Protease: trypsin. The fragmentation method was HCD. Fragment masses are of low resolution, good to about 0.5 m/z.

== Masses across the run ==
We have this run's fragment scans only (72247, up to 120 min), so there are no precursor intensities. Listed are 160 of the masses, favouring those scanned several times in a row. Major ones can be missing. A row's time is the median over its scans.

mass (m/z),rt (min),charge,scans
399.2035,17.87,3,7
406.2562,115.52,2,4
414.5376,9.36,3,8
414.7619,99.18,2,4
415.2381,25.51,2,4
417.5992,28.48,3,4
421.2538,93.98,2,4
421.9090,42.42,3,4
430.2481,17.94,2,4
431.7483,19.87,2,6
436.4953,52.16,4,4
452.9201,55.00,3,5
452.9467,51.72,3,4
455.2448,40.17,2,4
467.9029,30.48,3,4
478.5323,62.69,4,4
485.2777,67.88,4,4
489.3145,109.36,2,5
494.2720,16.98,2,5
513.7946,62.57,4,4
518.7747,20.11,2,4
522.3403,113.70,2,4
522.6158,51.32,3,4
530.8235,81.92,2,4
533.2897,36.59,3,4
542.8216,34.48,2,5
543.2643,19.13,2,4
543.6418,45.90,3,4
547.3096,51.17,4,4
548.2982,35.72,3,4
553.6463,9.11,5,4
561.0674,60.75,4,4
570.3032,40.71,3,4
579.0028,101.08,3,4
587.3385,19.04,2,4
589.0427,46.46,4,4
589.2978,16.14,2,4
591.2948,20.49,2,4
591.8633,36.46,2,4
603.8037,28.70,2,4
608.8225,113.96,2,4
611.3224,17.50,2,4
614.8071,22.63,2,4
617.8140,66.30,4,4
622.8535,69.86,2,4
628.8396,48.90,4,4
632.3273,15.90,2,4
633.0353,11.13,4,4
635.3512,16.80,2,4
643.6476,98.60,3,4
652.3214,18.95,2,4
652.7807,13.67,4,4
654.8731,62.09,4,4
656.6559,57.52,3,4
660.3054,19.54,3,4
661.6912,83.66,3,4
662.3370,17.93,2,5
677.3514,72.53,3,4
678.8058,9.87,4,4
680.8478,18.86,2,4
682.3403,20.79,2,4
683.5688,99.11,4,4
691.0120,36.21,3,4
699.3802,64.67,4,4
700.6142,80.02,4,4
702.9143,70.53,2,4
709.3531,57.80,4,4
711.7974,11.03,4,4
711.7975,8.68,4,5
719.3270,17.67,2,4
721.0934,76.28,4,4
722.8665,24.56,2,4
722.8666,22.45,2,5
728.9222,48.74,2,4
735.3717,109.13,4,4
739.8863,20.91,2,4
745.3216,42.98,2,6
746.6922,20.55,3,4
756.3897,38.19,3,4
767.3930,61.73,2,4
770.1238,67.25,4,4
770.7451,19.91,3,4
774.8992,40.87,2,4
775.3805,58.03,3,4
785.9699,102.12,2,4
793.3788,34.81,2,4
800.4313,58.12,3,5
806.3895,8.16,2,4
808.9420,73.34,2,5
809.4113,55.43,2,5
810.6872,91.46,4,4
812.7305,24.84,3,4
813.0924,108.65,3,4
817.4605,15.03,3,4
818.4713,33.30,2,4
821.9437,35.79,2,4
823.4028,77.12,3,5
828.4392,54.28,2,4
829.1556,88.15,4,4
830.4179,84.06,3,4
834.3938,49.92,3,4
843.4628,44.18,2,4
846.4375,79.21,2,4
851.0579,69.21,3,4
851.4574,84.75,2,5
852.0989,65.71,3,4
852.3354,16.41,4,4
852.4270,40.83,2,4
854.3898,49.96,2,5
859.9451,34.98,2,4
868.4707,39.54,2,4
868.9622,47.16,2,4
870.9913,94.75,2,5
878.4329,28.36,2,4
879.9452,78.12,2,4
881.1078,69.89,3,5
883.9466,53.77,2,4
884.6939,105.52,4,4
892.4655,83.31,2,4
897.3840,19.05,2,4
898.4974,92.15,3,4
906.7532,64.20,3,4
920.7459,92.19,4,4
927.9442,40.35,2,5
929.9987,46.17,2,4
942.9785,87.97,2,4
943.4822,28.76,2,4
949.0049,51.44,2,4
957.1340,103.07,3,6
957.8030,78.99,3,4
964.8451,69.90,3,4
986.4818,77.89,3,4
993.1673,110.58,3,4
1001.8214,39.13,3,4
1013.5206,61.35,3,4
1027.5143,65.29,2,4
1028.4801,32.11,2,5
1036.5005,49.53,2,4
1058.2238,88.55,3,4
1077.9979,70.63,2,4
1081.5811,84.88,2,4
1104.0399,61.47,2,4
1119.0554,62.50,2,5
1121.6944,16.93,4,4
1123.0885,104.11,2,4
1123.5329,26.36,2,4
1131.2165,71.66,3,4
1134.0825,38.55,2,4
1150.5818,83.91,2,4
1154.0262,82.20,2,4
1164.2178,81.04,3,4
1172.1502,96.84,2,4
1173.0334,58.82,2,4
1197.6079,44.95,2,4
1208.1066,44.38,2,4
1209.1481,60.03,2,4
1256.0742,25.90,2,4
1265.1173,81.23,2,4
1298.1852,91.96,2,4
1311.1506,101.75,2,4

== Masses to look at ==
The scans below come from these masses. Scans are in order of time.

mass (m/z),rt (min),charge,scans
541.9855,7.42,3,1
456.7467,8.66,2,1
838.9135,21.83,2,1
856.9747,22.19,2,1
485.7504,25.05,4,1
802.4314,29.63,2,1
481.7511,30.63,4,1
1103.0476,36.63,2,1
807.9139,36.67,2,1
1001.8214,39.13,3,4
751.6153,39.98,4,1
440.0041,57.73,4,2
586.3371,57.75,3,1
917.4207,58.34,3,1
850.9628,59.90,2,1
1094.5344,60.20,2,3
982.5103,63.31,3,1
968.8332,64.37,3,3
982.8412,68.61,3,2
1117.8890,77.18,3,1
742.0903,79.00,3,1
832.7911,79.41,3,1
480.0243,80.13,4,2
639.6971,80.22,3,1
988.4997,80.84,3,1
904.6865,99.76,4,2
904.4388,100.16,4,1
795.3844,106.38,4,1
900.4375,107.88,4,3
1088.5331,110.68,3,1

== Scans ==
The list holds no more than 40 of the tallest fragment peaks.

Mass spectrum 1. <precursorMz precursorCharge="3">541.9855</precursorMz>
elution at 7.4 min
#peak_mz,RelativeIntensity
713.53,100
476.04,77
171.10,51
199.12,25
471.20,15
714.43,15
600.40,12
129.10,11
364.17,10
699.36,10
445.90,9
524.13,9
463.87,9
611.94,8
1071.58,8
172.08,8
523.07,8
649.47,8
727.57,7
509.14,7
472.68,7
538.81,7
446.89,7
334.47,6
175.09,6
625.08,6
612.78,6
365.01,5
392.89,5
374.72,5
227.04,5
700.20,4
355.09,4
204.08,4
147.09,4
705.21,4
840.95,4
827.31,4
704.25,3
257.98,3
Explained peaks: y14++ (713.53), y14+++ (476.04), a2 (171.10), b2 (199.12), y5 (471.20), y12++ (600.40), y1-H2O (129.10), y7++ (364.17), y11 (1071.58), y7 (727.57), y15+++ (509.14), y2 (204.08), y1 (147.09)
Matches:
* VVPEKGTADKKPAVGK	98%

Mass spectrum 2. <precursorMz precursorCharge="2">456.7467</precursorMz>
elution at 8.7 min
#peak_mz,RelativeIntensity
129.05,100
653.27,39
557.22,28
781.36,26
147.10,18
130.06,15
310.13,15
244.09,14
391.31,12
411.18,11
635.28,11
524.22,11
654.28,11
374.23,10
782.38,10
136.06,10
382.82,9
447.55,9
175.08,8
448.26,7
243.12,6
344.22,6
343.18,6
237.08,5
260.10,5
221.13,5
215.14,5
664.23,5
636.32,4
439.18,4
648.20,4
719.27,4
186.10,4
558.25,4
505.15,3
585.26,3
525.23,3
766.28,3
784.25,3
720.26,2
Explained peaks: y1-H2O (129.05), y5 (653.27), y6 (781.36), y1 (147.10), y2 (310.13), y6++ (391.31), y3 (411.18), y5-H2O (635.28), y4 (524.22), y5 13C (654.28), y6 13C (782.38), imm Y (136.06), precursor-H2O++ (447.55), b2-NH3 (243.12), b2 (260.10), b5-H2O (585.26), y4 13C (525.23), b6 (766.28)
Matches:
* MKELTYK	90%

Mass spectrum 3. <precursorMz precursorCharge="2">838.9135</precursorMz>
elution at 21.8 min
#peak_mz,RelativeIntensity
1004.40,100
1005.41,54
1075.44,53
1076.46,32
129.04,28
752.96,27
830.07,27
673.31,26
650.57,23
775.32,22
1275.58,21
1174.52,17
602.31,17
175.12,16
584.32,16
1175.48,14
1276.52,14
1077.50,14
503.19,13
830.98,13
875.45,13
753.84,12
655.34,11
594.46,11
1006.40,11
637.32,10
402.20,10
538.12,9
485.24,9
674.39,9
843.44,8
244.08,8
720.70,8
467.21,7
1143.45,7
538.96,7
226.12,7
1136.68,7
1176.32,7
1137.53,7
Explained peaks: y10 (1004.40), y10 13C (1005.41), y11 (1075.44), y11 13C (1076.46), precursor-H2O++ (830.07), b7 (673.31), y13 (1275.58), y12 (1174.52), b6 (602.31), y1 (175.12), b6-H2O (584.32), y12 13C (1175.48), y13 13C (1276.52), b5 (503.19), b7-H2O (655.34), b4 (402.20), y11++ (538.12), b5-H2O (485.24), b7 13C (674.39)
Matches:
* GTDKTVAPAGGEAFEAR	90%

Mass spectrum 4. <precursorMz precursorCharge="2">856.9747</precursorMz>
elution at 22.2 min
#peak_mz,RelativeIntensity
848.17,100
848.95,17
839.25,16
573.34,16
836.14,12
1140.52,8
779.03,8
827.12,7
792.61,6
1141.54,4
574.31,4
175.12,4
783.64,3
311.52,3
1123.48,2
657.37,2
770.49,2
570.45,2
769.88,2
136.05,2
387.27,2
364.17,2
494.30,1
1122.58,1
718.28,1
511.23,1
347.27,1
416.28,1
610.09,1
Explained peaks: precursor-H2O++ (848.17), y5 (573.34), b10 (1140.52), y14++ (792.61), b10 13C (1141.54), y5 13C (574.31), y1 (175.12), y14-H2O++ (783.64), b10-NH3 (1123.48), y3 (387.27), b10-H2O (1122.58)
Matches:
* EIRGNRVTVDGEIVR	99%

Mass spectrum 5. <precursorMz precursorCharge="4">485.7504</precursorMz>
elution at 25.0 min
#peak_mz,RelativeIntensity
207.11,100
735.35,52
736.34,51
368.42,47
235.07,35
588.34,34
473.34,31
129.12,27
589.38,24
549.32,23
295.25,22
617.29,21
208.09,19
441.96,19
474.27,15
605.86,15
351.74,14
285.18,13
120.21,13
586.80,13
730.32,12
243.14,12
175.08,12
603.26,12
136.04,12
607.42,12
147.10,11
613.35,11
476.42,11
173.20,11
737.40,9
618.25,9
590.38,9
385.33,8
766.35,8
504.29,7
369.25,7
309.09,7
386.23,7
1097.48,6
Explained peaks: y9++ (549.32), b5 (617.29), y11+++ (441.96), y10++ (605.86), b6 (730.32), y5 (603.26), imm Y (136.04), y1 (147.10), b5 13C (618.25), y3-H2O (385.33), y6 (766.35), b4 (504.29), b5++ (309.09), y9 (1097.48)
Matches:
* AM(ox)RELLLSDEYAEQKK	90%

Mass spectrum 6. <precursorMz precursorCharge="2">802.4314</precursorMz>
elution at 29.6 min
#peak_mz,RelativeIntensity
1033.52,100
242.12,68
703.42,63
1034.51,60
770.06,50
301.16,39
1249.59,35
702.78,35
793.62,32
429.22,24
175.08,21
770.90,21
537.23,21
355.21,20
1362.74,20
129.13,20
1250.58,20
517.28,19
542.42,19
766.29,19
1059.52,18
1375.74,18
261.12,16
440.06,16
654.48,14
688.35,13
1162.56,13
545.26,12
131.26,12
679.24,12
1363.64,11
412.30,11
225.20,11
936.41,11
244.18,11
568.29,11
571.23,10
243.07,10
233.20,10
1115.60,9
Explained peaks: y10 (1033.52), b2 (242.12), y10 13C (1034.51), y12 (1249.59), precursor-H2O++ (793.62), y1 (175.08), y4 (537.23), b3 (355.21), y13 (1362.74), y12 13C (1250.58), y10++ (517.28), y7 (766.29), y3 (440.06), y11 (1162.56), y6 (679.24), y13 13C (1363.64), b2-NH3 (225.20), y9 (936.41), b5 (571.23)
Matches:
* LQISEPGLSAAPHQR	99%

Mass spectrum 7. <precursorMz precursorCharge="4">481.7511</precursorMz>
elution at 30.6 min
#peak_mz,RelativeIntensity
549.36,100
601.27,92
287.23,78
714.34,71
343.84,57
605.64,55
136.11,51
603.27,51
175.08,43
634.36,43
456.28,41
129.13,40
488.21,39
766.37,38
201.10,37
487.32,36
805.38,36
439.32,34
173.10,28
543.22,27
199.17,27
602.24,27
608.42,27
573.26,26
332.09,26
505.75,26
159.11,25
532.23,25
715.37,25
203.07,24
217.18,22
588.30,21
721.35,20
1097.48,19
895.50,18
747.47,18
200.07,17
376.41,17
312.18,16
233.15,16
Against scan 5, this peptide measures about 16.00 Da lighter. Recurring here: that scan's y5, y6, y9, y9++ and y10++. Moved by the same mass: scan 5's b4 to 488.21, b5 to 601.27, b6 to 714.34.
Explained peaks: y9++ (549.36), b5 (601.27), b6 (714.34), y10++ (605.64), imm Y (136.11), y5 (603.27), a2 (175.08), y1-H2O (129.13), b4 (488.21), y6 (766.37), b5 13C (602.24), a5 (573.26), y8++ (505.75), y4 (532.23), b6 13C (715.37), b2 (203.07), y9 (1097.48), y7 (895.50)
Matches:
* AMRELLLSDEYAEQKK	99%

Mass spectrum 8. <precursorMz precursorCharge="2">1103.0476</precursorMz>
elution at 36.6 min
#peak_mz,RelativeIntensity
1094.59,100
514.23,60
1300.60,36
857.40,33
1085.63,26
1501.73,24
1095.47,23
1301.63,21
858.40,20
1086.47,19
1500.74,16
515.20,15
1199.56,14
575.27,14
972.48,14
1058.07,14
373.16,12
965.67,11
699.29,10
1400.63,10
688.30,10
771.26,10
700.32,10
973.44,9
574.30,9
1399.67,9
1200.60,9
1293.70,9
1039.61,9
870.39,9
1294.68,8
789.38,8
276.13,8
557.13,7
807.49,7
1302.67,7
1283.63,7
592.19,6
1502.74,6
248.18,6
Explained peaks: y5 (514.23), y13 (1300.60), y9 (857.40), y11 (1085.63), y13 13C (1301.63), y9 13C (858.40), y11 13C (1086.47), y15 (1500.74), y5 13C (515.20), y12 (1199.56), b5-NH3 (575.27), y10 (972.48), b3-NH3 (373.16), y19++ (965.67), y7 (699.29), b6-NH3 (688.30), y10 13C (973.44), b5-H2O (574.30), y14 (1399.67), y12 13C (1200.60), b7-NH3 (789.38), b2 (276.13), y16++ (807.49), y13-NH3 (1283.63), b5 (592.19), a2 (248.18)
Matches:
* QFNSDITVTNLDGTGKPANGR	99%

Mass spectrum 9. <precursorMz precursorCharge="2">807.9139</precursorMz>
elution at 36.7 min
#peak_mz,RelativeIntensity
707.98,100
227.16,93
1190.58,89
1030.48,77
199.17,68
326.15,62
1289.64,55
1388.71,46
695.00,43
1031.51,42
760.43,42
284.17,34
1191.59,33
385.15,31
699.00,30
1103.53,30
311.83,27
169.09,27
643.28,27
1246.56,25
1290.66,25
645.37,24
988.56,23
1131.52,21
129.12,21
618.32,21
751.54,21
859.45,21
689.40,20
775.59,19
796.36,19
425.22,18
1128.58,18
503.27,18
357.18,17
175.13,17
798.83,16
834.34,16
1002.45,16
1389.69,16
Explained peaks: y14++ (707.98), y10 (1030.48), y10 13C (1031.51), y14-H2O++ (699.00), y12 (1246.56), y11 (1131.52), y1-H2O (129.12), y6 (618.32), y15++ (751.54), y3 (357.18), precursor-H2O++ (798.83), y8 (834.34)
Matches:
* ISPADTPVSESSSPLK	99%

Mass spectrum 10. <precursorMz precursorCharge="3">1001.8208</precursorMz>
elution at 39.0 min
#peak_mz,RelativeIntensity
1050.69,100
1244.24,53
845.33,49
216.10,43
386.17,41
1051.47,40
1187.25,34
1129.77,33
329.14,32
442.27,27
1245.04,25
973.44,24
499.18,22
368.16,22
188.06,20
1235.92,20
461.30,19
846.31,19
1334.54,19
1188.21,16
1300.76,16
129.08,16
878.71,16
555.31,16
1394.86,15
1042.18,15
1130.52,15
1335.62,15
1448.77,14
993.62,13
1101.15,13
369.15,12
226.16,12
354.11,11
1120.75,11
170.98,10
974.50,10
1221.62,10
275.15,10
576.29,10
Explained peaks: y19++ (1050.69), y23++ (1244.24), y7 (845.33), b2 (216.10), b4-H2O (386.17), y22++ (1187.25), y21++ (1129.77), y8 (973.44), b5-H2O (499.18), a2 (188.06), y3 (461.30), y7 13C (846.31), y24++ (1300.76), y1-H2O (129.08), y26++ (1394.86), y20++ (1101.15), y21-H2O++ (1120.75), y8 13C (974.50), y2 (275.15), y4 (576.29)
Matches:
* NTSTINN(deam)GTPQQAQSMAATIKPGDDWKK	60%
* NTSTIN(deam)NGTPQQAQSMAATIKPGDDWKK	15%
* something else	25%

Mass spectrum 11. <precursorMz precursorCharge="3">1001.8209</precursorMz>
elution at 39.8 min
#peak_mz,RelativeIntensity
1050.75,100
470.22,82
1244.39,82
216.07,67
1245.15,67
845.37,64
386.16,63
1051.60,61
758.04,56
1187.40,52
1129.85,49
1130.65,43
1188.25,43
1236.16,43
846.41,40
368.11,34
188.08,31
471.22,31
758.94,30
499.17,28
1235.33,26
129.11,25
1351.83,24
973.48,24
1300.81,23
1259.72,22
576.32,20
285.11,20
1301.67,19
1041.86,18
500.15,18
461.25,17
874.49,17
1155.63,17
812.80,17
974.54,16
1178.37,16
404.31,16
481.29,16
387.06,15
Explained peaks: y19++ (1050.75), y23++ (1244.39), b2 (216.07), y7 (845.37), b4-H2O (386.16), y22++ or y10 (1187.40), y21++ (1129.85), y7 13C (846.41), a2 (188.08), b5-H2O (499.17), y23-H2O++ (1235.33), y1-H2O (129.11), y8 (973.48), y24++ (1300.81), y4 (576.32), b3-H2O (285.11), y3 (461.25), y16++ (874.49), y8 13C (974.54), y22-H2O++ or y22-NH3++ (1178.37), b4 (404.31), b4-H2O 13C (387.06)
Matches:
* NTSTINNGTPQQAQ(deam)SMAATIKPGDDWKK	25%
* NTSTINN(deam)GTPQQAQSMAATIKPGDDWKK	15%
* NTSTINNGTPQQ(deam)AQSMAATIKPGDDWKK	5%
* something else	55%

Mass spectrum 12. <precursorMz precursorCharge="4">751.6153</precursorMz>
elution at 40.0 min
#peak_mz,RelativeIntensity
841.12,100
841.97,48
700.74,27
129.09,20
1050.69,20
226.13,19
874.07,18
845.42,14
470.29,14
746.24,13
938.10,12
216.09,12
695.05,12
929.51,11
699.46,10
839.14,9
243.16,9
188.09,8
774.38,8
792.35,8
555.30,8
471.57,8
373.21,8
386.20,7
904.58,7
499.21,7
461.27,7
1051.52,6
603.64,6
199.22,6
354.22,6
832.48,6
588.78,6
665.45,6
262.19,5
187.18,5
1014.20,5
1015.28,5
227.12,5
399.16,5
Explained peaks: y19+++ (700.74), y1-H2O (129.09), y19++ (1050.69), y16++ (874.07), y7 (845.42), b7 (746.24), y17++ (938.10), b2 (216.09), a2 (188.09), y14++ (774.38), b4-H2O (386.20), b9 (904.58), b5-H2O (499.21), y3 (461.27), y12++ (665.45)
Matches:
* NTSTINN(deam)GTPQQAQSMAATIKPGDDWKK	75%
* NTSTIN(deam)NGTPQQAQSMAATIKPGDDWKK	10%
* something else	15%

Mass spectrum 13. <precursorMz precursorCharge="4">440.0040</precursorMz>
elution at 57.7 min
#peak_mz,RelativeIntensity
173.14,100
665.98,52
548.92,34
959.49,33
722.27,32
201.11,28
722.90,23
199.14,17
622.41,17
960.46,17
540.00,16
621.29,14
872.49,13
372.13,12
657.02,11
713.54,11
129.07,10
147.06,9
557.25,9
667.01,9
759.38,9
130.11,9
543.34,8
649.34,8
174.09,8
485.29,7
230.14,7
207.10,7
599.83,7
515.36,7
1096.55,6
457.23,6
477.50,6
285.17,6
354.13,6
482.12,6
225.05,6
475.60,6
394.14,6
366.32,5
Explained peaks: a2 (173.14), y11++ (665.98), y9++ (548.92), y8 (959.49), y12++ (722.27), b2 (201.11), y10++ (622.41), y8 13C (960.46), y9-H2O++ (540.00), y7 (872.49), y11-H2O++ (657.02), y12-H2O++ (713.54), y1-H2O (129.07), y1 (147.06), y6 (759.38), y4 (515.36), y9 (1096.55), y12+++ (482.12), y9+++ (366.32)
Matches:
* LSIISFHSLEDRIVK	99%

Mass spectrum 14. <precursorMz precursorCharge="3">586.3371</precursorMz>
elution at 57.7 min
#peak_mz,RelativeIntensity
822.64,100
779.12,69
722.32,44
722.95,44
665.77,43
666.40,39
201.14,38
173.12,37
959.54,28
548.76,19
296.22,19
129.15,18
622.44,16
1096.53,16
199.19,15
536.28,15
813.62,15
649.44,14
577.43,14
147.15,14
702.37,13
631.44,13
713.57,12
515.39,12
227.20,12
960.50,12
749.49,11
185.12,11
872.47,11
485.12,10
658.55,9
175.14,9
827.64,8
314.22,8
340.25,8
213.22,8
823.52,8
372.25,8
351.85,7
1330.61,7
Same neutral mass as scan 13, in a different charge state and at about the same time. Recurring here: that scan's y1, y4, y7, y8, y9, y10++, y11++ and y12++.
Explained peaks: y14++ (822.64), y13++ (779.12), y12++ (722.32), y11++ (665.77), b2 (201.14), a2 (173.12), y8 (959.54), y9++ or y14+++ (548.76), b3-H2O (296.22), y1-H2O (129.15), y10++ (622.44), y9 (1096.53), y14-H2O++ (813.62), y1 (147.15), y12-H2O++ (713.57), y4 (515.39), y8 13C (960.50), y7 (872.47), b3 (314.22), y11 (1330.61)
Matches:
* LSIISFHSLEDRIVK	99%

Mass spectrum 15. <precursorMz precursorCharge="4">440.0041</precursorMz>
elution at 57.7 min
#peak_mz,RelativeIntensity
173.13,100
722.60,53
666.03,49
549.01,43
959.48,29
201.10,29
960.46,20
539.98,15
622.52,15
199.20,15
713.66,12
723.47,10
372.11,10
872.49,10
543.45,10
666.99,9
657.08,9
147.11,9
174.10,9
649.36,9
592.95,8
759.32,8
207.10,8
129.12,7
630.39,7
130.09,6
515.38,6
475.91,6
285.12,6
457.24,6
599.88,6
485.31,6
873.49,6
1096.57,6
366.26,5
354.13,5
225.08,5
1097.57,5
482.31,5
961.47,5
Same precursor as scan 13 and at about the same time. The peaks in common include that scan's y7, y8, y9, y9++, y9+++, y10++, y11++ and y12++.
Explained peaks: a2 (173.13), y12++ (722.60), y11++ (666.03), y9++ (549.01), y8 (959.48), b2 (201.10), y8 13C (960.46), y9-H2O++ (539.98), y10++ (622.52), y7 (872.49), y11-H2O++ (657.08), y1 (147.11), y6 (759.32), y1-H2O (129.12), y5 (630.39), y4 (515.38), y7 13C (873.49), y9 (1096.57), y9+++ (366.26), y9 13C (1097.57)
Matches:
* LSIISFHSLEDRIVK	99%

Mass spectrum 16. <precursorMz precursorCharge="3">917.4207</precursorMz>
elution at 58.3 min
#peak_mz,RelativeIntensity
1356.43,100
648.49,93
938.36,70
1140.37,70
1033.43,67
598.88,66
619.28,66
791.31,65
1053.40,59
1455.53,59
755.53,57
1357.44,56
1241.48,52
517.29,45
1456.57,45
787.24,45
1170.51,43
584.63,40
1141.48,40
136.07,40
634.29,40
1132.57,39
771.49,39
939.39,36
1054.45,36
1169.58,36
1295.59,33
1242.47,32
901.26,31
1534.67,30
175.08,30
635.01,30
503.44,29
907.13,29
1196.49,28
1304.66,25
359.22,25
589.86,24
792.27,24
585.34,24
Explained peaks: y12 (1356.43), b12++ (648.49), y8 (938.36), y10 or y21++ (1140.37), b10 (1033.43), b11++ (598.88), y5 (619.28), y7 (791.31), y9 (1053.40), y13 (1455.53), b14++ (755.53), y12 13C (1357.44), y11 (1241.48), b10++ (517.29), y13 13C (1456.57), imm Y (136.07), y8 13C (939.39), y9 13C (1054.45), b12 (1295.59), y11 13C (1242.47), y1 (175.08), b17++ (907.13), b11 (1196.49), b11-H2O++ (589.86), y7 13C (792.27)
Matches:
* RADKEGAASFYVVDTSDFGN(deam)SGNWR	85%
* something else	15%

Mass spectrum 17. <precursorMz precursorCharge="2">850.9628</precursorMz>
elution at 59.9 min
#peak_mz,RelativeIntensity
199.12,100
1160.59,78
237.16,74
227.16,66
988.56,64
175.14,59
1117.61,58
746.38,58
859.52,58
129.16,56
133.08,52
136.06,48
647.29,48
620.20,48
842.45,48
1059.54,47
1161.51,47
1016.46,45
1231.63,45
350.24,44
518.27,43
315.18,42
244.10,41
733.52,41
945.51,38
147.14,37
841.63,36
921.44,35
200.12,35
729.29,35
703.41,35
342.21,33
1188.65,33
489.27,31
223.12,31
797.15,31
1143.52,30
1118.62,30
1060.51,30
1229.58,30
Explained peaks: a2 (199.12), y10 (1160.59), b2 (227.16), y8 (988.56), y1 (175.14), y6 (746.38), y7 (859.52), y5 (647.29), y9 (1059.54), y10 13C (1161.51), y11 (1231.63), y4 (518.27), b3 (342.21), y9 13C (1060.51)
Matches:
* LIDQATAEIVETAK(carb)R	90%

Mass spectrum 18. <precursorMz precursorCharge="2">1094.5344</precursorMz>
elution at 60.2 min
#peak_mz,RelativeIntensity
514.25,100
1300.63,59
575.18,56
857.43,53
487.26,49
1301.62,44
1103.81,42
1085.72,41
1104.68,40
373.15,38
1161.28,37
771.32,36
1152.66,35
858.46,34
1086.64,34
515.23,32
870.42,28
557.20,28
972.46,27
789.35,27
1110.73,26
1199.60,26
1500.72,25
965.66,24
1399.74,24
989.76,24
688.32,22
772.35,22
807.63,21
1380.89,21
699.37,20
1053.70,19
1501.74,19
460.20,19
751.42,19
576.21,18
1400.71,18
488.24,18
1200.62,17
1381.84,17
Compared with scan 8, this peptide measures about 17.03 Da lighter. Shared peaks include that scan's y7, y9, y12, y13, y14, y15, y16++ and y19++. Moved by the same mass: that scan's b5 to 575.18.
Explained peaks: y5 (514.25), y13 (1300.63), b5 (575.18), y9 (857.43), y13 13C (1301.62), precursor-H2O++ (1085.72), b3 (373.15), b7-H2O (771.32), y9 13C (858.46), y5 13C (515.23), b8-H2O (870.42), b5-H2O (557.20), y10 or b9-NH3 (972.46), b7 (789.35), y12 (1199.60), y15 (1500.72), y19++ (965.66), y14 (1399.74), b6 (688.32), y16++ (807.63), y7 (699.37), y15 13C (1501.74), b4 (460.20), b5 13C (576.21), y14 13C (1400.71), y12 13C (1200.62)
Matches:
* (pyro)-QFNSDITVTNLDGTGKPANGR	99%

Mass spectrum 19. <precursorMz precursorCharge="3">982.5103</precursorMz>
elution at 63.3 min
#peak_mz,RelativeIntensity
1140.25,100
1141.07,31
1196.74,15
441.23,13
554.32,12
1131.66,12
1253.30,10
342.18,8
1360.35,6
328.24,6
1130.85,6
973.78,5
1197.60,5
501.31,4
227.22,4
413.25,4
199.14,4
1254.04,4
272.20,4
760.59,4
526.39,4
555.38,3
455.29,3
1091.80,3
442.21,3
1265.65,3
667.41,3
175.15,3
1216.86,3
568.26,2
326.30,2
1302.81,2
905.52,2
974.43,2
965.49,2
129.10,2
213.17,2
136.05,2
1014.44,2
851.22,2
Explained peaks: nothing assigned
Matches: none found

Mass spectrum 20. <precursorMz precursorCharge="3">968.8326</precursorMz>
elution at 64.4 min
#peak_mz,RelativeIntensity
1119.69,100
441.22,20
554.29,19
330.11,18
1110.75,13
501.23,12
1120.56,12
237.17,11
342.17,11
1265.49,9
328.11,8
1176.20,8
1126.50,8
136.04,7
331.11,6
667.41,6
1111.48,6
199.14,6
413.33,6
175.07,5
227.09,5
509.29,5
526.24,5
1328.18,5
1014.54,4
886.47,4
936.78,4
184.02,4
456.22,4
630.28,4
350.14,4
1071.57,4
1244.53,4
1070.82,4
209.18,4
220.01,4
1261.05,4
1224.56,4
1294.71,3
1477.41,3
Explained peaks: y20++ (1119.69), b4 (441.22), b5 (554.29), y20-H2O++ (1110.75), y5 (501.23), b3 (342.17), y21++ (1176.20), y10-NH3 (1126.50), b6 (667.41), a2 (199.14), a4 (413.33), y1 (175.07), b2 (227.09), y9 (1014.54), y8 (886.47), y6 (630.28), y11 (1244.53), y19++ (1070.82), b2-H2O (209.18), b23++ (1294.71)
Matches:
* ILDVLIPPAKN(deam)NWGQTEQQQEPSAAR	45%
* ILDVLIPPAKNN(deam)WGQTEQQQEPSAAR	30%
* ILDVLIPPAKNNWGQ(deam)TEQQQEPSAAR	15%

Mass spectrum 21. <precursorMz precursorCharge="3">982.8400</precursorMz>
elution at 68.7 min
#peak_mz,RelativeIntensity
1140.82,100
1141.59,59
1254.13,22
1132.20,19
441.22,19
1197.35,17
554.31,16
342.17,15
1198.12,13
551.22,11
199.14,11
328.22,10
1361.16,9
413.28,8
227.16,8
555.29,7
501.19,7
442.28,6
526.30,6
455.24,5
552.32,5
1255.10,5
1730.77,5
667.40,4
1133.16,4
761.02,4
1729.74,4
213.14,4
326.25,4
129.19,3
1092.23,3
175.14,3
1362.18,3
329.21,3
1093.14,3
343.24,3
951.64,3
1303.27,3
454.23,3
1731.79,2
Explained peaks: nothing assigned
Matches: not identified

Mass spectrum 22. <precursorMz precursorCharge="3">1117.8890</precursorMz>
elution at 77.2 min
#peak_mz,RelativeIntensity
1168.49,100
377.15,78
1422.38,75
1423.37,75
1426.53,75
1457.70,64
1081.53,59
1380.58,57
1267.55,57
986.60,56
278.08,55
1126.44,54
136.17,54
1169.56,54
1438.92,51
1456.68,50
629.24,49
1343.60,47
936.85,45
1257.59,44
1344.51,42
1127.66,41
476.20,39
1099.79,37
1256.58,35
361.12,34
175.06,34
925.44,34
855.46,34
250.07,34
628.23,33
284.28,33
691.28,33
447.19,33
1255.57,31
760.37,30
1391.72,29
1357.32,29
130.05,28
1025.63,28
Explained peaks: y11 (1168.49), b3 (377.15), b12 (1426.53), y10 (1081.53), y13 (1380.58), y12 (1267.55), b16++ (986.60), b2 (278.08), b9 (1126.44), imm Y (136.17), y11 13C (1169.56), y25++ or b25++ (1438.92), b15++ (936.85), y4 or b4 (476.20), y8 (925.44), b14++ (855.46), a2 (250.07), y6 (691.28), y24++ (1357.32), y1-NH3 (130.05), y27+++ (1025.63)
Matches:
* NYVVYETTRN(deam)GQPWYVLVSGVYASKEEAK	80%
* NYVVYETTRNGQ(deam)PWYVLVSGVYASKEEAK	5%

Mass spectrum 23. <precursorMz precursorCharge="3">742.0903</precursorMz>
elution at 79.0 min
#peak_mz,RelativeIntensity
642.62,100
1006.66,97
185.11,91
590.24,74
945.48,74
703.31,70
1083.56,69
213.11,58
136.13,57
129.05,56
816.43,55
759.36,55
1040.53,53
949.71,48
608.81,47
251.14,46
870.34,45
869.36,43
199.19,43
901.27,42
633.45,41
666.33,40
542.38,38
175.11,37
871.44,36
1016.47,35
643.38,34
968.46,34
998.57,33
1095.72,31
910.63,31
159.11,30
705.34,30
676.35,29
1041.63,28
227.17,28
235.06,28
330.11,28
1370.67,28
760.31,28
Explained peaks: nothing assigned
Matches: no confident match

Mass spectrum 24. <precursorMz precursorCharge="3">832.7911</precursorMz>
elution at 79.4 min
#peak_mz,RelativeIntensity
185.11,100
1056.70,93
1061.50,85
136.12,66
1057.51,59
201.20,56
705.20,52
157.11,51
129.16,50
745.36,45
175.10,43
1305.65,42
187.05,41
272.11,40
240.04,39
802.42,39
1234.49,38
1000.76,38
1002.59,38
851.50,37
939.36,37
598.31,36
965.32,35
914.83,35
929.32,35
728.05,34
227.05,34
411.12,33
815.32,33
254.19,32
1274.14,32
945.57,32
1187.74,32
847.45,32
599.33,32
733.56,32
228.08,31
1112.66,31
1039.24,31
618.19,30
Explained peaks: y1-H2O (157.11), a1 (129.16), y1 (175.10), y2 (272.11), b10 (1234.49), y2-H2O (254.19), y16++ (945.57), b10++ (618.19)
Matches:
* RHITVRLDWGNEHLGLDLVPR	90%

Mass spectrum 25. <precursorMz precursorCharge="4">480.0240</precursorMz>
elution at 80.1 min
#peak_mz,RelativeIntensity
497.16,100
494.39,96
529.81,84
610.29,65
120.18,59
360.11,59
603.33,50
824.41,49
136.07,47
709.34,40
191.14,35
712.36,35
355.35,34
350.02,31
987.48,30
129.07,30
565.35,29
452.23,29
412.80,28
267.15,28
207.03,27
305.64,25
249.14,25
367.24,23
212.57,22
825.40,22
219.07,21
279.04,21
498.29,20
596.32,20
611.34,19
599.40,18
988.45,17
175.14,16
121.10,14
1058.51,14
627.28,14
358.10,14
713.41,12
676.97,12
Explained peaks: y4 (497.16), y8++ (494.39), y9++ (529.81), y5 (610.29), imm F (120.18), y3 (360.11), y10++ (603.33), y7 (824.41), imm Y (136.07), y6 (709.34), b6 (712.36), b3 or y6++ (355.35), y8 (987.48), b5 (565.35), b4 (452.23), y7++ (412.80), y5++ (305.64), y4++ (249.14), y7 13C (825.40), y4 13C (498.29), y5 13C (611.34), y8 13C (988.45), y1 (175.14), y9 (1058.51), b6 13C (713.41), y11++ (676.97)
Matches:
* LKIPLFFAYDVLHGQR	99%

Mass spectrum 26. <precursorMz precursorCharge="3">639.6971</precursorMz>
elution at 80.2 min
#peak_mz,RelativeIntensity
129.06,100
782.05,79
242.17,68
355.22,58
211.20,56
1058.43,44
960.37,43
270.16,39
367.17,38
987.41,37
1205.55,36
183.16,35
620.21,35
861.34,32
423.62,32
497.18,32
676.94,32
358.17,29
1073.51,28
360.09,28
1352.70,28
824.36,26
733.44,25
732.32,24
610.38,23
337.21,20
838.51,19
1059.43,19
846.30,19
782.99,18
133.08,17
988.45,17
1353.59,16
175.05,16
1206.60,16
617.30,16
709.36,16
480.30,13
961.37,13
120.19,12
The same neutral mass as scan 25, at another charge and at about the same time. Recurring here: that scan's y3, y4, y5, y6, y7, y8, y9 and y11++.
Explained peaks: y13++ (782.05), b2 (242.17), b3 (355.22), y9 (1058.43), y8 (987.41), y10 (1205.55), y4 (497.18), y11++ (676.94), y3 (360.09), y11 (1352.70), y7 (824.36), y12++ (733.44), y5 (610.38), b3-H2O (337.21), y14++ (838.51), y9 13C (1059.43), y8 13C (988.45), y11 13C (1353.59), y1 (175.05), y10 13C (1206.60), y6 (709.36), imm F (120.19)
Matches:
* LKIPLFFAYDVLHGQR	99%

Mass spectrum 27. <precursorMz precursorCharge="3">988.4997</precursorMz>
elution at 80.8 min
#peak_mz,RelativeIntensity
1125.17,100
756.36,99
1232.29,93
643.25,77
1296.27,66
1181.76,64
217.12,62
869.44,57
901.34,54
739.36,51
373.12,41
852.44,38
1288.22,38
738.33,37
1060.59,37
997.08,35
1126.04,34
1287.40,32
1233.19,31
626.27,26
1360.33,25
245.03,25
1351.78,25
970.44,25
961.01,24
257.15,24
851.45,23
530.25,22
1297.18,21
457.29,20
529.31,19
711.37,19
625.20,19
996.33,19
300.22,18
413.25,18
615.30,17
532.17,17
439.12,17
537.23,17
Explained peaks: y19++ (1125.17), y21++ (1232.29), y22++ (1296.27), y20++ (1181.76), a2 (217.12), b3 (373.12), b22+++ (852.44), y18++ (1060.59), y23++ (1360.33), b2 (245.03), y16++ (961.01), y17++ (996.33), y4 (537.23)
Matches:
* MLQQTIEQALLEQGRITEKTN(deam)QNFE	50%
* MLQQTIEQALLEQ(deam)GRITEKTNQNFE	15%
* MLQQTIEQALLEQGRITEKTNQN(deam)FE	5%
* MLQQTIEQALLEQGRITEKTNQ(deam)NFE	5%
* something else	25%

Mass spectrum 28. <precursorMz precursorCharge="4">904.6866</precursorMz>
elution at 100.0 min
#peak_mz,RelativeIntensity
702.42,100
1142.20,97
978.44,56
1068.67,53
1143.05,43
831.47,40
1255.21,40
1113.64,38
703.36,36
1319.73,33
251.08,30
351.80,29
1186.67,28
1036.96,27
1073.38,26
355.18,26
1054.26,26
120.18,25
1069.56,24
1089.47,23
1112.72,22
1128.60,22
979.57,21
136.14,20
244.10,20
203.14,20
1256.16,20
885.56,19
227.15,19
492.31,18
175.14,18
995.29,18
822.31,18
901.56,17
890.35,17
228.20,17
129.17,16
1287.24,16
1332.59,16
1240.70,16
Explained peaks: y6 (702.42), b19++ (1142.20), y8 (978.44), b18++ (1068.67), y7 (831.47), b21++ (1255.21), y6 13C (703.36), y6++ (351.80), imm F (120.18), y9-NH3 (1089.47), y8 13C (979.57), y4 (492.31), y1 (175.14), b15++ (890.35), y11 (1332.59)
Matches:
* FM(ox)NLAFQHMADTAERLNEFPEQFEPLFGLR isolated at M+1	45%
* FMNLAFQHM(ox)ADTAERLNEFPEQFEPLFGLR isolated at M+1	40%
* something else	15%

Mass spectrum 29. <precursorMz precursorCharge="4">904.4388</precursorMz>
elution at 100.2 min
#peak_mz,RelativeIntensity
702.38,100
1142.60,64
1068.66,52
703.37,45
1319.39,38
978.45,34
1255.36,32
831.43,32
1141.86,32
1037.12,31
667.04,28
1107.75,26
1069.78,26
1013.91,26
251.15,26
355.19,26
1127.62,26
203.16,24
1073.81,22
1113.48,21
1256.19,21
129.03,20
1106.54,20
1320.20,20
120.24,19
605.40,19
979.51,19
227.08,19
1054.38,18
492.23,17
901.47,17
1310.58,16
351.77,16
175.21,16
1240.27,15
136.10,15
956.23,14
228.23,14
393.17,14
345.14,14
Explained peaks: y6 (702.38), b18++ (1068.66), y6 13C (703.37), b22++ (1319.39), y8 (978.45), b21++ (1255.36), y7 (831.43), b19++ (1141.86), y26+++ (1037.12), y11++ (667.04), a2 (251.15), y9 (1106.54), y5 (605.40), y8 13C (979.51), y4 (492.23), b22-NH3++ or b22-H2O++ (1310.58), y6++ (351.77), y1 (175.21), y21++ (1240.27), b3 (393.17), y3 (345.14)
Matches:
* FMNLAFQHM(ox)ADTAERLNEFPEQFEPLFGLR	80%
* FM(ox)NLAFQHMADTAERLNEFPEQFEPLFGLR	10%

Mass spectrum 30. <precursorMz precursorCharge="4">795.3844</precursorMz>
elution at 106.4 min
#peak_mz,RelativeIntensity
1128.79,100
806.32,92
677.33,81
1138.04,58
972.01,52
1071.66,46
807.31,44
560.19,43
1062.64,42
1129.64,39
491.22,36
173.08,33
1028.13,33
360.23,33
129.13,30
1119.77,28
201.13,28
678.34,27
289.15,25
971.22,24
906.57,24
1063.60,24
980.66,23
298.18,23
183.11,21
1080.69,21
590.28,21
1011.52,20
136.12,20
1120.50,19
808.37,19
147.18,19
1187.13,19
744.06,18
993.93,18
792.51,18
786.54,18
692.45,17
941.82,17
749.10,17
Explained peaks: y8 (806.32), y7 (677.33), b18-H2O++ (1071.66), y8 13C (807.31), b5-H2O or b9++ (560.19), y5 (491.22), a2 (173.08), b17-H2O++ (1028.13), y4 (360.23), y1-H2O (129.13), b2 or y2-NH3 (201.13), y7 13C (678.34), y3 (289.15), b16++ (980.66), b2-H2O (183.11), b18++ (1080.69), y6 (590.28), y1 (147.18), b20++ (1187.13), y21+++ (792.51)
Matches:
* EADFDILEWRVDHFADLSNVESVMAAAK	99%

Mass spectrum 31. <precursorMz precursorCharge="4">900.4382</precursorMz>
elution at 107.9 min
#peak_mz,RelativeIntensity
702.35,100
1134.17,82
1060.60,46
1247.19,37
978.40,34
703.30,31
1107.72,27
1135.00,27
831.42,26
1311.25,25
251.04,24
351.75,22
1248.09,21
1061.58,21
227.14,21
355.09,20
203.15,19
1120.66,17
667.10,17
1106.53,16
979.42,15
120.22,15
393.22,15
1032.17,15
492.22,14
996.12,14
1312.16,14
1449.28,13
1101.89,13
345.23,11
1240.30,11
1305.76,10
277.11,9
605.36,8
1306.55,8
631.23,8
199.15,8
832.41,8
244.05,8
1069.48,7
Explained peaks: y6 (702.35), b19++ (1134.17), b18++ (1060.60), b21++ (1247.19), y8 (978.40), y6 13C (703.30), y28+++ (1107.72), y7 (831.42), b22++ (1311.25), a2 (251.04), y6++ (351.75), y11++ (667.10), y9 (1106.53), y8 13C (979.42), b3 (393.22), y26+++ (1032.17), y4 (492.22), b17++ (996.12), b24++ (1449.28), y3 (345.23), y21++ (1240.30), y22++ (1305.76), y5 (605.36), y7 13C (832.41), y27+++ (1069.48)
Matches:
* FMNLAFQHMADTAERLNEFPEQFEPLFGLR	98%

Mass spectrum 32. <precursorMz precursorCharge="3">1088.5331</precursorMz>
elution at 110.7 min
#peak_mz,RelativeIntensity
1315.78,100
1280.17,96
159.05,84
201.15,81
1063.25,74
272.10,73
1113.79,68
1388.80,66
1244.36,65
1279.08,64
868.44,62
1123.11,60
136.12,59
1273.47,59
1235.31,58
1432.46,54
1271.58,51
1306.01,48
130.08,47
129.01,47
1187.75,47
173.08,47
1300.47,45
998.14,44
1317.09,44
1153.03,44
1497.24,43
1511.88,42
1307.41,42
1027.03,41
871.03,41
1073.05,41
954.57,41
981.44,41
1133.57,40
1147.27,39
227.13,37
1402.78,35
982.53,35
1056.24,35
Explained peaks: nothing assigned
Matches: no confident match

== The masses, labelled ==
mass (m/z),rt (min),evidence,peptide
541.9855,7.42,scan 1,VVPEKGTADKKPAVGK
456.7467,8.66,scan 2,MKELTYK
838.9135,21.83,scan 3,GTDKTVAPAGGEAFEAR
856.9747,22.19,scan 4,EIRGNRVTVDGEIVR
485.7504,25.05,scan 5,AM(ox)RELLLSDEYAEQKK
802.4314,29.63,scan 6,LQISEPGLSAAPHQR
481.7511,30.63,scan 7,AMRELLLSDEYAEQKK
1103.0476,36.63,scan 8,QFNSDITVTNLDGTGKPANGR
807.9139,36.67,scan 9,ISPADTPVSESSSPLK
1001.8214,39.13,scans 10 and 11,NTSTINN(deam)GTPQQAQSMAATIKPGDDWKK (uncertain)
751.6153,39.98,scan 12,NTSTINN(deam)GTPQQAQSMAATIKPGDDWKK (site uncertain)
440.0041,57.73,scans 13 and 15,LSIISFHSLEDRIVK
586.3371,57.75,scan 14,LSIISFHSLEDRIVK
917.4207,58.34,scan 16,RADKEGAASFYVVDTSDFGN(deam)SGNWR
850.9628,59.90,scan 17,LIDQATAEIVETAK(carb)R
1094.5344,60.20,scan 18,(pyro)-QFNSDITVTNLDGTGKPANGR
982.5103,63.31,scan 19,unknown
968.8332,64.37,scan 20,ILDVLIPPAKN(deam)NWGQTEQQQEPSAAR (site uncertain)
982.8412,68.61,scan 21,unknown
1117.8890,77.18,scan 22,NYVVYETTRN(deam)GQPWYVLVSGVYASKEEAK (site uncertain)
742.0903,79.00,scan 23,unknown
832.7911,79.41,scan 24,RHITVRLDWGNEHLGLDLVPR
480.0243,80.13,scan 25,LKIPLFFAYDVLHGQR
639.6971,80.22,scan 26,LKIPLFFAYDVLHGQR
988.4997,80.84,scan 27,MLQQTIEQALLEQGRITEKTN(deam)QNFE (uncertain)
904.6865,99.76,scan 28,FM(ox)NLAFQHMADTAERLNEFPEQFEPLFGLR isolated at M+1 (site uncertain)
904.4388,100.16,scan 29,FMNLAFQHM(ox)ADTAERLNEFPEQFEPLFGLR (site uncertain)
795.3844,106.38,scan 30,EADFDILEWRVDHFADLSNVESVMAAAK
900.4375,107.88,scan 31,FMNLAFQHMADTAERLNEFPEQFEPLFGLR
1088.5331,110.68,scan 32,unknown